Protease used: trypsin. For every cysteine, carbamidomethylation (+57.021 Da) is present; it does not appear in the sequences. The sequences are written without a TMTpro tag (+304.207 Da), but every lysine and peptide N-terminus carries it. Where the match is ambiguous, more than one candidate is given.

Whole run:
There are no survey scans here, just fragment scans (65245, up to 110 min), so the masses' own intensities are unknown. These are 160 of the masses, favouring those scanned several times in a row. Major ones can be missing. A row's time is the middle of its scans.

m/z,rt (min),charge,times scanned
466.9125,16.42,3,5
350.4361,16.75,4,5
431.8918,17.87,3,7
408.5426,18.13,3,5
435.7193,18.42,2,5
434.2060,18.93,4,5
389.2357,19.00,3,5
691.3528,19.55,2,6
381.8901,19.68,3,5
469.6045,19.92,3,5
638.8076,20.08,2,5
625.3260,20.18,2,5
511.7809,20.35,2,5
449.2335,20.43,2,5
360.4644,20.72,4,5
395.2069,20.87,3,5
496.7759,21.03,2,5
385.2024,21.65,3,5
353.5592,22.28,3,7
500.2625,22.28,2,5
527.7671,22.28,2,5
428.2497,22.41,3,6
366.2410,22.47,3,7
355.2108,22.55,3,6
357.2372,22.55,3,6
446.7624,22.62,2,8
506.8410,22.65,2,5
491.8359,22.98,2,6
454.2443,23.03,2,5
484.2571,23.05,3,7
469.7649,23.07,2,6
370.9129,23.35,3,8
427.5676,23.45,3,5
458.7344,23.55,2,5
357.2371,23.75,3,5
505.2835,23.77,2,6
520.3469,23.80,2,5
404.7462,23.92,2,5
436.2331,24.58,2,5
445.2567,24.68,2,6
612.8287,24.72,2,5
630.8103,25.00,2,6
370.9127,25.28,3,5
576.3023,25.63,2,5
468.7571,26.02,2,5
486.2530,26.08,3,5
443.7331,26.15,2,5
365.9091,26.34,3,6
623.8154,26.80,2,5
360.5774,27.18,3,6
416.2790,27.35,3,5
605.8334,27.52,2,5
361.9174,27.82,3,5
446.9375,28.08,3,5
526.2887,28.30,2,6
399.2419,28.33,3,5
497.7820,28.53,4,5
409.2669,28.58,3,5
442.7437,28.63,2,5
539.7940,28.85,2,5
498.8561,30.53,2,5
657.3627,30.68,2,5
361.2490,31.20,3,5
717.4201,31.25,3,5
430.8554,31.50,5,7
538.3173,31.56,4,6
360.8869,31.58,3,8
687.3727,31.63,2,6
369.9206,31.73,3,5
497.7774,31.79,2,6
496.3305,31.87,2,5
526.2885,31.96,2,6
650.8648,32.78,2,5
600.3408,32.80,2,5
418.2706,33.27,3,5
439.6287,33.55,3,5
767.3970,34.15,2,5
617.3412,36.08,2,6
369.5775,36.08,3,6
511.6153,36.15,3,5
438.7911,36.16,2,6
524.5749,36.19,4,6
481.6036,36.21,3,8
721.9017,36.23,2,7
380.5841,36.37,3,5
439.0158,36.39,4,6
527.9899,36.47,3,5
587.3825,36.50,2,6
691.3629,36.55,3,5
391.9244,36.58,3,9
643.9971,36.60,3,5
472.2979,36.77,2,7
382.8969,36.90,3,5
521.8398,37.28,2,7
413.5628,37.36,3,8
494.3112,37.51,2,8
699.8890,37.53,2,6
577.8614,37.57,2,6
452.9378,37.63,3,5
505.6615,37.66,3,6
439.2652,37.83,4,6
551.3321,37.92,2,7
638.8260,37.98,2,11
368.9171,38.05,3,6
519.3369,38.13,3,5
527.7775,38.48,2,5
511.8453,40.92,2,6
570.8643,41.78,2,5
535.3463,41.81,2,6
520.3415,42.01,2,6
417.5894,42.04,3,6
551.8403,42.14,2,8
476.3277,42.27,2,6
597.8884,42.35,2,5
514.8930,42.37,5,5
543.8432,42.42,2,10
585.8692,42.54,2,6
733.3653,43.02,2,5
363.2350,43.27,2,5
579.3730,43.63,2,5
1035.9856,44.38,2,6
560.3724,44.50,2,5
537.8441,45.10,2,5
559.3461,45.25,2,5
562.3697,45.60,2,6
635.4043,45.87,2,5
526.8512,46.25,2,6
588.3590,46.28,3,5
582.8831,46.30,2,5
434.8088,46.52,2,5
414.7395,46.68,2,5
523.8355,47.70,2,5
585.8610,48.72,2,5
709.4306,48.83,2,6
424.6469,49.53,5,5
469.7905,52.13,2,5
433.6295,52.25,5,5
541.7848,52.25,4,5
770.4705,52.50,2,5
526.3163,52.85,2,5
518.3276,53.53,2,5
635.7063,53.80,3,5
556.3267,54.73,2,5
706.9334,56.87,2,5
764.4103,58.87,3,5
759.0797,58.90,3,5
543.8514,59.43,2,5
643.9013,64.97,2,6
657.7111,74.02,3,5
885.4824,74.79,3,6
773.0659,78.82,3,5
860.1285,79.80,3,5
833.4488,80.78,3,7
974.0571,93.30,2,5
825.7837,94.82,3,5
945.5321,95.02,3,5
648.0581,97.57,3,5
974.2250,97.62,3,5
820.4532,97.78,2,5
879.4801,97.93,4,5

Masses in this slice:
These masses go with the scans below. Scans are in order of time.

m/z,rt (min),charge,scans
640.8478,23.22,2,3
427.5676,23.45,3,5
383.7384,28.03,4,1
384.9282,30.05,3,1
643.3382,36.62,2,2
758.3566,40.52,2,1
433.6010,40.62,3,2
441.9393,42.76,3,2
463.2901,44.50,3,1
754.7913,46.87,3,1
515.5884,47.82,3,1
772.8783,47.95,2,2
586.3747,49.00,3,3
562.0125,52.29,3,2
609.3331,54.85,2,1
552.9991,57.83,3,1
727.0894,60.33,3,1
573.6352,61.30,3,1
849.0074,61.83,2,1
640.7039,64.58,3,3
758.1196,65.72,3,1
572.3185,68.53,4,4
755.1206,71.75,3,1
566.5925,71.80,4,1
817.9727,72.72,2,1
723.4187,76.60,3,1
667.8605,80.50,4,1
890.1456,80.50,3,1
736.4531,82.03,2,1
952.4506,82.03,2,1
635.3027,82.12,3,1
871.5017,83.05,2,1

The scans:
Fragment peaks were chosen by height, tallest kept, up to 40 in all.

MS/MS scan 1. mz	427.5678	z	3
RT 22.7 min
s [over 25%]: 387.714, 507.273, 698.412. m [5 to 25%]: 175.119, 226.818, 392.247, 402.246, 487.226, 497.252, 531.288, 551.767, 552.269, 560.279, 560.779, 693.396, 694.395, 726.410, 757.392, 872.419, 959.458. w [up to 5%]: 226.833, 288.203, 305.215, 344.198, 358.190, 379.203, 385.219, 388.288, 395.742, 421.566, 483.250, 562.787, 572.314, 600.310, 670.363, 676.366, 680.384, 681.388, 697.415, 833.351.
Identified fragments:
175.119  y1
288.203  y2
402.246  y3
531.288  y4
344.198  y5^2
387.714  y6^2
392.247  b1
507.273  b2
497.252  b6^2
385.219  y3-NH3
670.363  y5-NH3
757.392  y6-NH3
379.203  y6-NH3^2
872.419  y7-NH3
421.566  p-H2O^3
487.226  int. SREN
305.215  whole tag
Peptide call: SDSRENLR (very high)

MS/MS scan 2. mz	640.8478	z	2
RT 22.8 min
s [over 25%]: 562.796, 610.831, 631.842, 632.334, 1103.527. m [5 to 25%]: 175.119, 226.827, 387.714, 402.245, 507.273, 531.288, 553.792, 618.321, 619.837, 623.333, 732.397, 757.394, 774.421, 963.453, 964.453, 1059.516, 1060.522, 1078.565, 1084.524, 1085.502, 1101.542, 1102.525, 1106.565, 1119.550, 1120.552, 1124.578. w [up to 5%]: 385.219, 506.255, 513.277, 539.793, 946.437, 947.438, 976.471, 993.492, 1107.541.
Same neutral mass as scan 1, in a different charge state and at about the same time. Recurring here: scan 1's b2, y1, y3, y4 and y6^2.
Identified fragments:
175.119  y1
402.245  y3
531.288  y4
774.421  y6
387.714  y6^2
507.273  b2
993.492  b6
1106.565  b7
553.792  b7^2
385.219  y3-NH3
513.277  y4-H2O
757.394  y6-NH3
732.397  b4-H2O
976.471  b6-NH3
631.842  p-H2O^2
632.334  p-NH3^2
Peptide call: SDSRENLR (very high)

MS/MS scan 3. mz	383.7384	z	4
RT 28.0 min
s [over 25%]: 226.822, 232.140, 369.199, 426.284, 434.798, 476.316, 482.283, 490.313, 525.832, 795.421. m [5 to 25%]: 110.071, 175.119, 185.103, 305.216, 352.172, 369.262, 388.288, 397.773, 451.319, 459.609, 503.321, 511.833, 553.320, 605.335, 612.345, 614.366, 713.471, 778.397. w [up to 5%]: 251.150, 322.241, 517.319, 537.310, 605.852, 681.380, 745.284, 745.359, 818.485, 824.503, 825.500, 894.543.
Identified fragments:
175.119  y1
232.140  y2
369.199  y3
185.103  y3^2
482.283  y4
553.320  y5
681.380  y6
795.421  y8
369.262  b1^2
397.773  b2^2
426.284  b3^2
490.313  b4^2
525.832  b5^2
352.172  y3-NH3
778.397  y8-NH3
517.319  b5-NH3^2
251.150  int. LH
110.071  imm. H
305.216  whole tag
Peptide call: KGGQALHGR (very high)

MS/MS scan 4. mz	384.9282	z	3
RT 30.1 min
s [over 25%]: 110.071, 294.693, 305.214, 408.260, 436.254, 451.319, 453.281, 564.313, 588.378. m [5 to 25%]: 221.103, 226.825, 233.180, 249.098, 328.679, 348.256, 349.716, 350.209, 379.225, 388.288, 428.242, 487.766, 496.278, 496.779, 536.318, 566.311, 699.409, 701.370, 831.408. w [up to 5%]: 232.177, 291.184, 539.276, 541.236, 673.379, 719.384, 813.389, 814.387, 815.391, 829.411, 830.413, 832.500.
Identified fragments: no ion series assigned
Peptide call: none found

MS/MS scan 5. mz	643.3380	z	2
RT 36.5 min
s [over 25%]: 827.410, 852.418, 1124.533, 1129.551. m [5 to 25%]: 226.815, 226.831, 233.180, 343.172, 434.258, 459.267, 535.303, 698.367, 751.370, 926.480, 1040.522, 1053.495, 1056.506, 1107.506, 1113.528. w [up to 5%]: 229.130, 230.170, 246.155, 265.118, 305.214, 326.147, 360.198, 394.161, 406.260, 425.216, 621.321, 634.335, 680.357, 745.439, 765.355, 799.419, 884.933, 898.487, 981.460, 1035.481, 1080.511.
Identified fragments:
246.155  y2
360.198  y3
459.267  y4
751.370  y6
852.418  y7
434.258  b1
535.303  b2
698.367  b3
827.410  b4
926.480  b5
1040.522  b6
229.130  y2-NH3
343.172  y3-NH3
680.357  b3-H2O
406.260  a1
799.419  a4
898.487  a5
634.335  p-H2O^2
394.161  int. TYE
305.214  whole tag
Peptide call: ETYEVNAR (very high)

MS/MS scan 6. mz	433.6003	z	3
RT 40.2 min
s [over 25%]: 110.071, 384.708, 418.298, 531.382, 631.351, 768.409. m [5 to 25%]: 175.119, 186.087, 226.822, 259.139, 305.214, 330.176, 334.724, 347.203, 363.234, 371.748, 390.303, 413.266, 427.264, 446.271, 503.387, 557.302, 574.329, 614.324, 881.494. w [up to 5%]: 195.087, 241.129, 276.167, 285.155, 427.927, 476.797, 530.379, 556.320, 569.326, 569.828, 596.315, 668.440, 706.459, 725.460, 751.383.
Identified fragments:
175.119  y1
276.167  y2
347.203  y3
446.271  y4
574.329  y5
631.351  y6
768.409  y7
384.708  y7^2
881.494  y8
418.298  b1
531.382  b2
668.440  b3
334.724  b3^2
725.460  b4
363.234  b4^2
427.264  b5^2
476.797  b6^2
259.139  y2-NH3
330.176  y3-NH3
556.320  y5-H2O
557.302  y5-NH3
614.324  y6-NH3
751.383  y7-NH3
390.303  a1
503.387  a2
427.927  p-NH3^3
186.087  int. GQ
195.087  int. HG
285.155  int. GQV
110.071  imm. H
305.214  whole tag
Peptide call: LIHGQVATR (very high)

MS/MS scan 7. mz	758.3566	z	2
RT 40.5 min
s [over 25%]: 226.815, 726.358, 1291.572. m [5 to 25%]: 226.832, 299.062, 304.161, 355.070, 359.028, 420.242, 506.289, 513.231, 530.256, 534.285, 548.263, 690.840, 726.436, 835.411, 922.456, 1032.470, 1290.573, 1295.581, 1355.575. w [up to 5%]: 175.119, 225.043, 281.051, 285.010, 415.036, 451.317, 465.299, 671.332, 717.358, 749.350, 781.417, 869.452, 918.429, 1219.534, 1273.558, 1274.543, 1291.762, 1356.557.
Identified fragments:
175.119  y1
304.161  y2
530.256  y4
420.242  b1
534.285  b2
513.231  y4-NH3
918.429  y8-CH4SO
1032.470  y9-CH4SO
922.456  b6-CH4SO
506.289  a2
726.358  p-CH4SO^2
749.350  p-H2O^2
Peptide call: DNM(+15.99)AFSPEER (high)

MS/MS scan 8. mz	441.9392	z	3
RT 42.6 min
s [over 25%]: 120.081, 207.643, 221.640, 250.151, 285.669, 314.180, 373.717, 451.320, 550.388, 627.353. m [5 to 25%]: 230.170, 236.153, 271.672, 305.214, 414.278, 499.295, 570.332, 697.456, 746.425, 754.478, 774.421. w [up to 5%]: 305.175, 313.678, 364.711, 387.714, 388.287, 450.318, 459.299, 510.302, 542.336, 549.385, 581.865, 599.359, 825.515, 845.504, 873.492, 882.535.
Identified fragments:
451.320  y1
550.388  y2
697.456  y3
754.478  y4
825.515  y5
882.535  y6
221.640  b1^2
499.295  b2
250.151  b2^2
570.332  b3
285.669  b3^2
627.353  b4
314.180  b4^2
774.421  b5
387.714  b5^2
873.492  b6
305.175  b4-H2O^2
414.278  a1
542.336  a3
599.359  a4
746.425  a5
120.081  imm. F
305.214  whole tag
Peptide call: HGAGFVK (very high)

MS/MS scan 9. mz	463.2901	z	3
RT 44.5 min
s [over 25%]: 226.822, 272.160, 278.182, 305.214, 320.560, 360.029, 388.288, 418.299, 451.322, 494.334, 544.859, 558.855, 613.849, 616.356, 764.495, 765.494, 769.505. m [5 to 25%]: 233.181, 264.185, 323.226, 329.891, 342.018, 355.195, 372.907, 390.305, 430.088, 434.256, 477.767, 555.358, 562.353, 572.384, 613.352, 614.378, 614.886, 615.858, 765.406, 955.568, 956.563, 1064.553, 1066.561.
Identified fragments:
272.160  y3
418.299  b1
555.358  b2
278.182  b2^2
494.334  b3^2
558.855  b4^2
390.305  a1
305.214  whole tag
Peptide call: LHKEPGV (moderate)

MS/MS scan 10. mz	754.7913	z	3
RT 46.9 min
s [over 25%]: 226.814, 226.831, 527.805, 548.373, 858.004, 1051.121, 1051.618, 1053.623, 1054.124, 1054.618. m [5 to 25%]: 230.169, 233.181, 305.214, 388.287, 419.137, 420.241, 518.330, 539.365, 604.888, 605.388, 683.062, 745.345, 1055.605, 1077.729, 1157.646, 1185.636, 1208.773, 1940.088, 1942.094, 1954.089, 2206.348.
Identified fragments:
548.373  y2
1077.729  y4
539.365  y4^2
1208.773  y5
604.888  y5^2
420.241  b1
527.805  b4^2
1185.636  b5
858.004  b7^2
1157.646  a5
305.214  whole tag
605.388  y5^2 M+1
Peptide call: DKSDMPKPK (very high)

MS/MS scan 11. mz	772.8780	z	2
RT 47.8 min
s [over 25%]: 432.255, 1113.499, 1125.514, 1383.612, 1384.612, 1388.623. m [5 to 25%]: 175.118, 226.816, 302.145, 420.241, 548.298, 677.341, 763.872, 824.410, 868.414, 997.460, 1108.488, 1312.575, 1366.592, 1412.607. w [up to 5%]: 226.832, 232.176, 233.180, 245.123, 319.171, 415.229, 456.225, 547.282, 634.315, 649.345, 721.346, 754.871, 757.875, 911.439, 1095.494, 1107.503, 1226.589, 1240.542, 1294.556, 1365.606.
Identified fragments:
175.118  y1
319.171  y3
432.255  y4
547.282  y5
634.315  y6
721.346  y7
868.414  y8
997.460  y9
1125.514  y10
420.241  b1
548.298  b2
677.341  b3
824.410  b4
911.439  b5
1113.499  b7
1226.589  b8
245.123  y2-NH3
302.145  y3-NH3
415.229  y4-NH3
1107.503  y10-H2O
1108.488  y10-NH3
1095.494  b7-H2O
649.345  a3
763.872  p-H2O^2
Peptide call: DQEFSSDLGSR (very high)

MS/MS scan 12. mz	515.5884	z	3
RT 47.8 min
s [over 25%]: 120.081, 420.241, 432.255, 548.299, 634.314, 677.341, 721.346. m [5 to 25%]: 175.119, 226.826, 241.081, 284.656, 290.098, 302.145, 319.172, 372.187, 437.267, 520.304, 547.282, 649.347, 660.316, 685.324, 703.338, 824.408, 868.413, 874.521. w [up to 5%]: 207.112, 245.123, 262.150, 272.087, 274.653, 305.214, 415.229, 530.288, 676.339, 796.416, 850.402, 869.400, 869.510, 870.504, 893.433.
Same neutral mass as scan 11, at another charge and at about the same time. The peaks in common include scan 11's b4, y1, y3, y4, y5, y6, y7 and y8.
Identified fragments:
175.119  y1
262.150  y2
319.172  y3
432.255  y4
547.282  y5
634.314  y6
721.346  y7
868.413  y8
420.241  b1
548.299  b2
677.341  b3
824.408  b4
245.123  y2-NH3
302.145  y3-NH3
415.229  y4-NH3
703.338  y7-H2O
850.402  y8-H2O
530.288  b2-H2O
660.316  b3-NH3
893.433  b5-H2O
520.304  a2
649.347  a3
796.416  a4
272.087  int. SSD-H2O
290.098  int. SSD
120.081  imm. F
305.214  whole tag
Peptide call: DQEFSSDLGSR (very high)

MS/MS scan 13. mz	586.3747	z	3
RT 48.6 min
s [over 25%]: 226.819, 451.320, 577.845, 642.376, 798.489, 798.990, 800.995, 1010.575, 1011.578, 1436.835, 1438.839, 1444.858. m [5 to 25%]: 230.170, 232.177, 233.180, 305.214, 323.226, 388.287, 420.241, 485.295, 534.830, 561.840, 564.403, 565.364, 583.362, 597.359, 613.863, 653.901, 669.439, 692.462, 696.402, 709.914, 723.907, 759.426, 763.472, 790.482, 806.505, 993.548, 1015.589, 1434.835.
Identified fragments:
451.320  y1
564.403  y2
692.462  y4
806.505  y5
669.439  y7^2
420.241  b1
561.840  b5^2
597.359  b6^2
653.901  b7^2
305.214  whole tag
Peptide call: DKVNGALK (very high)

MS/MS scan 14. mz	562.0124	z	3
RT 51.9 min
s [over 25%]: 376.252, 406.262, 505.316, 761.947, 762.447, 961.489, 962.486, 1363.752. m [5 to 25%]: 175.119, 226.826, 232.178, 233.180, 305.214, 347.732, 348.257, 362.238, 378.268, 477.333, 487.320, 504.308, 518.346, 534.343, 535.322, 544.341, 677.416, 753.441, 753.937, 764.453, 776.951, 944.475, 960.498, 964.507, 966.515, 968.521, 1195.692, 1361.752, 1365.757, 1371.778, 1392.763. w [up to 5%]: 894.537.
Identified fragments:
175.119  y1
347.732  y3^2
894.537  y5
504.308  y6^2
1195.692  y8
376.252  b1
677.416  b4
348.257  a1
305.214  whole tag
Peptide call: AISTIAESKR (high)

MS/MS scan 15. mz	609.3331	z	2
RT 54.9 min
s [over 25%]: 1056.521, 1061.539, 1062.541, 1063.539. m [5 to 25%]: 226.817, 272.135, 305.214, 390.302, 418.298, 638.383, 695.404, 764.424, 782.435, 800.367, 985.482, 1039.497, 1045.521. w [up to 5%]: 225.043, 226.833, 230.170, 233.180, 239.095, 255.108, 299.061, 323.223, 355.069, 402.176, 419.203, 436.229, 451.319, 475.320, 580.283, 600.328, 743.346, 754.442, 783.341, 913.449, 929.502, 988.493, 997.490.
Identified fragments:
436.229  y3
580.283  y5
743.346  y6
800.367  y7
418.298  b1
475.320  b2
638.383  b3
695.404  b4
782.435  b5
929.502  b6
272.135  y2-NH3
419.203  y3-NH3
783.341  y7-NH3
764.424  b5-H2O
390.302  a1
754.442  a5
600.328  p-H2O^2
305.214  whole tag
Peptide call: LGYGSFNR (very high)

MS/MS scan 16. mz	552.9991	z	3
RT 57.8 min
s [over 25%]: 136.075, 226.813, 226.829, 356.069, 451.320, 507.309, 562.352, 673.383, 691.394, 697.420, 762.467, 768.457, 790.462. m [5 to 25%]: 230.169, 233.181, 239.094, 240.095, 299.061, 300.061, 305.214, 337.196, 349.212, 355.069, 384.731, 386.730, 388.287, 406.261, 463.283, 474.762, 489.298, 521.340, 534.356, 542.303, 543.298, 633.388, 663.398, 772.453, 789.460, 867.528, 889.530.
Identified fragments:
451.320  y1
534.356  y2
697.420  y3
349.212  y3^2
768.457  y4
384.731  y4^2
867.528  y5
406.261  b1
507.309  b2
691.394  b4
790.462  b5
889.530  b6
489.298  b2-H2O
673.383  b4-H2O
772.453  b5-H2O
663.398  a4
762.467  a5
136.075  imm. Y
305.214  whole tag
Peptide call: TTPSVVAYT(-18.01)K (high)

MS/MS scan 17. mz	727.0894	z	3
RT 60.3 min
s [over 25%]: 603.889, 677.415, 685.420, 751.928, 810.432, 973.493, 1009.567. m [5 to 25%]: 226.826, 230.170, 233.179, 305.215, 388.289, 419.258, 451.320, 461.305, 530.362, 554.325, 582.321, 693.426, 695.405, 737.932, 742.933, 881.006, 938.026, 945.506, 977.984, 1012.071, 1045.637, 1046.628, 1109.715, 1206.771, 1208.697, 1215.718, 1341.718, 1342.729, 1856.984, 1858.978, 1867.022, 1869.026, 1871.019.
Identified fragments:
451.320  y1
677.415  y3
1109.715  y4
1206.771  y5
603.889  y5^2
685.420  y6^2
742.933  y7^2
881.006  y9^2
419.258  b1
582.321  b2
695.405  b3
810.432  b4
973.493  b5
751.928  b7^2
554.325  a2
945.506  a5
530.362  int. PK
693.426  int. YPK
305.215  whole tag
Peptide call: NYLDYPKPEK (very high)

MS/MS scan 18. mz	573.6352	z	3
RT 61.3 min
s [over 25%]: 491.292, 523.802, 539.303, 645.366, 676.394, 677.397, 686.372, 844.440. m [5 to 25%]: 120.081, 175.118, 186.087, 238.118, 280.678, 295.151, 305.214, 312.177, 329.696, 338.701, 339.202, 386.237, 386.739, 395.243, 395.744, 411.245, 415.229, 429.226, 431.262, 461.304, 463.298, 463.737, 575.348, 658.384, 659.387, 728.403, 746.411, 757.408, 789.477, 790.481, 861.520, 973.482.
Identified fragments:
175.118  y1
312.177  y2
411.245  y3
539.303  y4
686.372  y5
757.408  y6
844.440  y7
973.482  y8
491.292  b1
645.366  b3
746.411  b4
295.151  y2-NH3
728.403  b4-H2O
463.298  a1
120.081  imm. F
305.214  whole tag
Peptide call: WPGTESAFQVHR (very high)

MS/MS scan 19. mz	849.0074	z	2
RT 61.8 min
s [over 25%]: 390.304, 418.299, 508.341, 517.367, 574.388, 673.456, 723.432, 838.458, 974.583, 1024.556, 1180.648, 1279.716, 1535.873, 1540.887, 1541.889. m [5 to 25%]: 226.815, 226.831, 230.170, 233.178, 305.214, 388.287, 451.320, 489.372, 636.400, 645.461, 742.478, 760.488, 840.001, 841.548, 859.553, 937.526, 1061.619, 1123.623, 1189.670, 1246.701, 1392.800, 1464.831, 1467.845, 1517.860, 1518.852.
Identified fragments:
451.320  y1
508.341  y2
636.400  y3
723.432  y4
838.458  y5
937.526  y6
1024.556  y7
1123.623  y8
1180.648  y9
1279.716  y10
418.299  b1
517.367  b2
574.388  b3
673.456  b4
760.488  b5
859.553  b6
974.583  b7
1061.619  b8
1189.670  b9
1246.701  b10
742.478  b5-H2O
841.548  b6-H2O
390.304  a1
489.372  a2
645.461  a4
840.001  p-H2O^2
305.214  whole tag
Peptide call: LVGVSVDSQGK (very high)

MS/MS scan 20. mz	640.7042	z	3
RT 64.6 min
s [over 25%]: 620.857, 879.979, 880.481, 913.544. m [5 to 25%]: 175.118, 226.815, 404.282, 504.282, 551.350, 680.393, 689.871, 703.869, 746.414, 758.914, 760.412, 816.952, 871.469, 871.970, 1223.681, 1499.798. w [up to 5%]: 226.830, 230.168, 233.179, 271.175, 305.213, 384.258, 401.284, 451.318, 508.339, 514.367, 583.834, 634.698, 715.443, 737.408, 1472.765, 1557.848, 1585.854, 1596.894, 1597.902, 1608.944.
Identified fragments:
175.118  y1
401.284  y3
514.367  y4
715.443  y6
913.544  y8
620.857  y11^2
758.914  y13^2
404.282  b1
551.350  b2
680.393  b3
737.408  b4
504.282  b6^2
703.869  b10^2
760.412  b11^2
816.952  b12^2
271.175  y2-NH3
384.258  y3-NH3
583.834  y10-NH3^2
1223.681  y11-NH3
1499.798  y13-NH3
634.698  p-H2O^3
305.213  whole tag
Peptide call: VFEGNRPTNSILLR (very high)

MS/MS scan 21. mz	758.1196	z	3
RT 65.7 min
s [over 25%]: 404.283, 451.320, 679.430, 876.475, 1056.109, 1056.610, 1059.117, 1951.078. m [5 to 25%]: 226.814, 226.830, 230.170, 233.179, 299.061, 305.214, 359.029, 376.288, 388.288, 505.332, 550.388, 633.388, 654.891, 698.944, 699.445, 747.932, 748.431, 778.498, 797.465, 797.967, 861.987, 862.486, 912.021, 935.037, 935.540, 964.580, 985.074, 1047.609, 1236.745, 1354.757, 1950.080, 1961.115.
Identified fragments:
451.320  y1
550.388  y2
679.430  y3
778.498  y4
964.580  y5
698.944  y6^2
935.037  y11^2
404.283  b1
505.332  b2
633.388  b3
876.475  b6
654.891  b7^2
747.932  b8^2
797.465  b9^2
861.987  b10^2
376.288  a1
305.214  whole tag
699.445  y6^2 M+1
748.431  b8^2 M+1
797.967  b9^2 M+1
862.486  b10^2 M+1
935.540  y11^2 M+1
Peptide call: VTQGADKWVEVK (very high)

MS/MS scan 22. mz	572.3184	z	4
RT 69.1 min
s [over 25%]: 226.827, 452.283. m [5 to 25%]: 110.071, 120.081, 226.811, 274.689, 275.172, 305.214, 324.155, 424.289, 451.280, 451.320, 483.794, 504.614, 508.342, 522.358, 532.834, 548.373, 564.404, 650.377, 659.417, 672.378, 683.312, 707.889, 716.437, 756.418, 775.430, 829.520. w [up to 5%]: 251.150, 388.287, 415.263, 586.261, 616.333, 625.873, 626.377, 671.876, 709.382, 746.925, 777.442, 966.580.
Identified fragments:
451.320  y1
522.358  y2
659.417  y3
716.437  y4
829.520  y5
415.263  y5^2
966.580  y6
483.794  y6^2
650.377  y9^2
707.889  y10^2
756.418  y11^2
504.614  y11^3
452.283  b1
775.430  b4
424.289  a1
251.150  int. LH
324.155  int. PPE
683.312  int. PN(+0.98)GYLH
110.071  imm. H
120.081  imm. F
305.214  whole tag
Peptide call: FPPEPN(+0.98)GYLHLGHAK (low); else FPPEPN(+0.98)GYLHIGHAK (low)
These differ only by I and L, which have the same mass.

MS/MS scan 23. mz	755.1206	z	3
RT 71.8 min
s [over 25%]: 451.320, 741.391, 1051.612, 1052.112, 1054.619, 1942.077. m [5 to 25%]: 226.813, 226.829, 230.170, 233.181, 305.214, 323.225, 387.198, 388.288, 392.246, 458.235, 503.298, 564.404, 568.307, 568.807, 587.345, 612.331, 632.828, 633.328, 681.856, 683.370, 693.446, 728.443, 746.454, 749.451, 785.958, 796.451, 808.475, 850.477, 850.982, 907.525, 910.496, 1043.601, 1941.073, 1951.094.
Identified fragments:
451.320  y1
564.404  y2
693.446  y3
808.475  y4
392.246  b1
612.331  b3
683.370  b4
796.451  b5
910.496  b6
728.443  b8^2
785.958  b9^2
850.477  b10^2
749.451  p-NH3^3
305.214  whole tag
850.982  b10^2 M+1
Peptide call: SGYALNLKDELK (very high)

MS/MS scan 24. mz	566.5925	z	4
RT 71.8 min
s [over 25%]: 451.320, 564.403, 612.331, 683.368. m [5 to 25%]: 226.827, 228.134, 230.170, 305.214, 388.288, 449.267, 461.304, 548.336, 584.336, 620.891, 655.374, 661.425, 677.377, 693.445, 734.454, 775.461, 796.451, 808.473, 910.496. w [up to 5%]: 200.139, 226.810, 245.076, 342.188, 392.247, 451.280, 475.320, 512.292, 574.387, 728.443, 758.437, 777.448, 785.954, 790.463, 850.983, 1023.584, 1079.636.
The same neutral mass as scan 23, in a different charge state and at about the same time. Shared peaks include that scan's b5, b6, b8^2, b9^2, y1, y2, y3 and y4.
Identified fragments:
451.320  y1
564.403  y2
693.445  y3
808.473  y4
620.891  y5^2
734.454  y7^2
392.247  b1
449.267  b2
612.331  b3
683.368  b4
796.451  b5
910.496  b6
1023.584  b7
728.443  b8^2
785.954  b9^2
790.463  y4-H2O
777.448  b9-NH3^2
584.336  a3
655.374  a4
200.139  int. LN-CO
228.134  int. LN
245.076  int. DE
548.336  int. KD
677.377  int. KDE
775.461  int. NLKD
305.214  whole tag
Peptide call: SGYALNLKDELK (very high)

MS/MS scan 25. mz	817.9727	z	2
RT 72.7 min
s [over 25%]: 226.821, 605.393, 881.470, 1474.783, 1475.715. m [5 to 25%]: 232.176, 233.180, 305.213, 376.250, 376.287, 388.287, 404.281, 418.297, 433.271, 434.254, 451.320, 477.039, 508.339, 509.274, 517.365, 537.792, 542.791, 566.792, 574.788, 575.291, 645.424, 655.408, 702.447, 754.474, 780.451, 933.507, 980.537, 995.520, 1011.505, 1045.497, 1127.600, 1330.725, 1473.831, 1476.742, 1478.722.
Identified fragments:
508.339  y2
655.408  y3
754.474  y4
433.271  b1
881.470  b5
980.537  b6
1127.600  b7
780.451  b8^2
305.213  whole tag
Peptide call: QLGYN(+0.98)VFKG (high); else Q(+0.98)LGYNVFKG (very low)
These differ only in where the modification sits.

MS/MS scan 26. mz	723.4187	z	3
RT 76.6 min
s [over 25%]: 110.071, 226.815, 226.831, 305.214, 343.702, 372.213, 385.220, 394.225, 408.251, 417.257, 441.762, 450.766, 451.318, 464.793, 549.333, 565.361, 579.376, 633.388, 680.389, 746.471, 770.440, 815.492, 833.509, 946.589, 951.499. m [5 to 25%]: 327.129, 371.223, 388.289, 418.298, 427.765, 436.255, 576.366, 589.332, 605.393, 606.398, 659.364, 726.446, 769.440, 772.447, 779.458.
Identified fragments:
451.318  y1
565.361  y2
680.389  y3
779.458  y4
951.499  y6
418.298  b1
576.366  b3
633.388  b4
746.471  b5
833.509  b6
946.589  b7
659.364  y10-H2O^2
815.492  b6-H2O
605.393  a4
305.214  whole tag
Peptide call: IGTGISLVATGDVDNK (very high)

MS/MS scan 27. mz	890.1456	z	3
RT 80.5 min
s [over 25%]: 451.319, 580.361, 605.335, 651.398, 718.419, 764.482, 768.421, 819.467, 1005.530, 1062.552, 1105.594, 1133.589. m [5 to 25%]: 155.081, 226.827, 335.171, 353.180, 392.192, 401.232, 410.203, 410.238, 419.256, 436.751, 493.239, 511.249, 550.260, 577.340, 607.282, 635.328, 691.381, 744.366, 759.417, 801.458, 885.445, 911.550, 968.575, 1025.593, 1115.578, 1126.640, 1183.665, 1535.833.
Identified fragments:
451.319  y1
580.361  y2
651.398  y3
764.482  y4
911.550  y5
968.575  y6
1025.593  y7
1126.640  y8
1183.665  y9
691.381  y11^2
1535.833  y13
768.421  y13^2
419.256  b1
605.335  b2
718.419  b3
819.467  b4
1005.530  b6
1062.552  b7
1133.589  b8
759.417  y13-H2O^2
801.458  b4-H2O
1115.578  b8-H2O
577.340  a2
1105.594  a8
155.081  int. PG
353.180  int. PGPT
410.203  int. PGPTG
511.249  int. PGPTGT
Peptide call: NWLTADGAPGPTGTGGFIAEK (very high)

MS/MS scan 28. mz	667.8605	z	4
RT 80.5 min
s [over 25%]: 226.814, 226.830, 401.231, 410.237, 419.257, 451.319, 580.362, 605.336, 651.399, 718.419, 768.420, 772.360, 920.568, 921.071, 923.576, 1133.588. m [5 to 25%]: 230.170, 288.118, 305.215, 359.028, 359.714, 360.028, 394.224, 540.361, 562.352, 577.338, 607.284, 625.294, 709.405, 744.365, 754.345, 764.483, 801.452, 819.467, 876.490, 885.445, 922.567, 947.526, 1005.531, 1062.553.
Same neutral mass as scan 27, in a different charge state and at about the same time. Recurring here: that scan's b6, b7, b8, y1, y2, y3, y4 and y13^2.
Identified fragments:
451.319  y1
580.362  y2
651.399  y3
764.483  y4
768.420  y13^2
419.257  b1
605.336  b2
718.419  b3
819.467  b4
1005.531  b6
1062.553  b7
1133.588  b8
562.352  y2-H2O
801.452  b4-H2O
577.338  a2
288.118  int. TAD
305.215  whole tag
Peptide call: NWLTADGAPGPTGTGGFIAEK (very high)

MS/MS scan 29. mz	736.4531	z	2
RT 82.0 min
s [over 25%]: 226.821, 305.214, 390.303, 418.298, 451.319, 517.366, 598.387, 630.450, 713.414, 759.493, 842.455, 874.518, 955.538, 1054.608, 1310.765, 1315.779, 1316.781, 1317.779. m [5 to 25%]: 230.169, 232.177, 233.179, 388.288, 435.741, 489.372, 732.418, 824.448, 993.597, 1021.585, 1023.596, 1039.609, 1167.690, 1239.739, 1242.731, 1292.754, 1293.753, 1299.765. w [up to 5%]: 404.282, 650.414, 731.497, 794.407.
Identified fragments:
451.319  y1
598.387  y2
713.414  y3
842.455  y4
955.538  y5
1054.608  y6
418.298  b1
517.366  b2
630.450  b3
759.493  b4
874.518  b5
1021.585  b6
824.448  y4-H2O
390.303  a1
489.372  a2
731.497  a4
993.597  a6
305.214  whole tag
Peptide call: LVLEDFK (very high)

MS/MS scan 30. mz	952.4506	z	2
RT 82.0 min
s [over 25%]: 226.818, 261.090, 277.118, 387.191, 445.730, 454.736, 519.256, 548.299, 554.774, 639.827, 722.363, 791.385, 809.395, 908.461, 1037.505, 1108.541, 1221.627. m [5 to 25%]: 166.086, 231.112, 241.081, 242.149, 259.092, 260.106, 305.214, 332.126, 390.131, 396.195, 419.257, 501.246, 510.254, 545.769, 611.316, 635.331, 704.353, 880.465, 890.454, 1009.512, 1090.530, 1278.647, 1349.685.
Identified fragments:
166.086  y1
419.257  b1
548.299  b2
635.331  b3
722.363  b4
809.395  b5
908.461  b6
1037.505  b7
1108.541  b8
1221.627  b9
1278.647  b10
1349.685  b11
277.118  y2-H2O
704.353  b4-H2O
791.385  b5-H2O
890.454  b6-H2O
1090.530  b8-H2O
880.465  a6
1009.512  a7
241.081  int. EE-H2O
242.149  int. ALG
259.092  int. EE
260.106  int. GAM
261.090  int. ME
332.126  int. AME
390.131  int. MEE
305.214  whole tag
Peptide call: NESSSVEALGAMEEF (very high)

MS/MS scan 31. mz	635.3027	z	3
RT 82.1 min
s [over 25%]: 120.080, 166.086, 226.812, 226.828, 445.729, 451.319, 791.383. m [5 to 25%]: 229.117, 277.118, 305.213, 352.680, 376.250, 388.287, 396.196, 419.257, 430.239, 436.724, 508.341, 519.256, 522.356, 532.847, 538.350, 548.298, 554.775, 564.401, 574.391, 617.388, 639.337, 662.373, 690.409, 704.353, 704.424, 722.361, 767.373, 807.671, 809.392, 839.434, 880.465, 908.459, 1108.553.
The same neutral mass as scan 30, at another charge and at about the same time. Recurring here: that scan's b1, b2, b4, b5, b6, b8 and y1.
Identified fragments:
166.086  y1
419.257  b1
548.298  b2
722.361  b4
809.392  b5
908.459  b6
1108.553  b8
277.118  y2-H2O
704.353  b4-H2O
791.383  b5-H2O
880.465  a6
120.080  imm. F
305.213  whole tag
Peptide call: NESSSVEALGAMEEF (very high)

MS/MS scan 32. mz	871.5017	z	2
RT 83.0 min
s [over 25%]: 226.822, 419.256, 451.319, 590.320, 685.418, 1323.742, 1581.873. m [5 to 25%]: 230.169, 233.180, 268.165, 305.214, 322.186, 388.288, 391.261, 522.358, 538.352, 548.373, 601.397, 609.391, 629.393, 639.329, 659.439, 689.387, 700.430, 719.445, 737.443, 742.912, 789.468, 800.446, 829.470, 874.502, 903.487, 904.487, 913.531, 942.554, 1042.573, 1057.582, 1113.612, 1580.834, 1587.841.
Identified fragments:
451.319  y1
538.352  y2
685.418  y3
800.446  y4
913.531  y5
1042.573  y6
1113.612  y7
1323.742  y9
419.256  b1
629.393  b3
700.430  b4
829.470  b5
942.554  b6
1057.582  b7
391.261  a1
601.397  a3
305.214  whole tag
Peptide call: NPLAELDFSK (very high)
Likely also present: NGNVVDYQTGPIIWGEPGTNGQHAFYQLIHQGTK (5+), giving b3 590.320, y3 609.391, b4 689.387, y4 737.443, y5 874.502, b6 903.487

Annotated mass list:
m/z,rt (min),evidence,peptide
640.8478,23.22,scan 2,SDSRENLR
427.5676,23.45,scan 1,SDSRENLR
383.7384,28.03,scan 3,KGGQALHGR
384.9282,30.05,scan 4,unknown
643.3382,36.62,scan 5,ETYEVNAR
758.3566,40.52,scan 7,DNM(+15.99)AFSPEER
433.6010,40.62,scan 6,LIHGQVATR
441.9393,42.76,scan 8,HGAGFVK
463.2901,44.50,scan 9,LHKEPGV (uncertain)
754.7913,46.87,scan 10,DKSDMPKPK
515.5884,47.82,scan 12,DQEFSSDLGSR
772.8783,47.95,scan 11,DQEFSSDLGSR
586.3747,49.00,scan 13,DKVNGALK
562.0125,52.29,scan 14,AISTIAESKR
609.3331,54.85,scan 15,LGYGSFNR
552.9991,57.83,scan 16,TTPSVVAYT(-18.01)K
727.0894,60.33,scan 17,NYLDYPKPEK
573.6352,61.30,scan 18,WPGTESAFQVHR
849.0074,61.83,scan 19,LVGVSVDSQGK
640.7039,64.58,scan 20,VFEGNRPTNSILLR
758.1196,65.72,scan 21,VTQGADKWVEVK
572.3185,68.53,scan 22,FPPEPN(+0.98)GYLHLGHAK (I or L uncertain)
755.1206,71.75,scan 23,SGYALNLKDELK
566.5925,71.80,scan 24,SGYALNLKDELK
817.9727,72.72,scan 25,QLGYN(+0.98)VFKG (site uncertain)
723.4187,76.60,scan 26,IGTGISLVATGDVDNK
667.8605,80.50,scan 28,NWLTADGAPGPTGTGGFIAEK
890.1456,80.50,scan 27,NWLTADGAPGPTGTGGFIAEK
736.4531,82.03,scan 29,LVLEDFK
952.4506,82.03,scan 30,NESSSVEALGAMEEF
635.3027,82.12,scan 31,NESSSVEALGAMEEF
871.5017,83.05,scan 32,NPLAELDFSK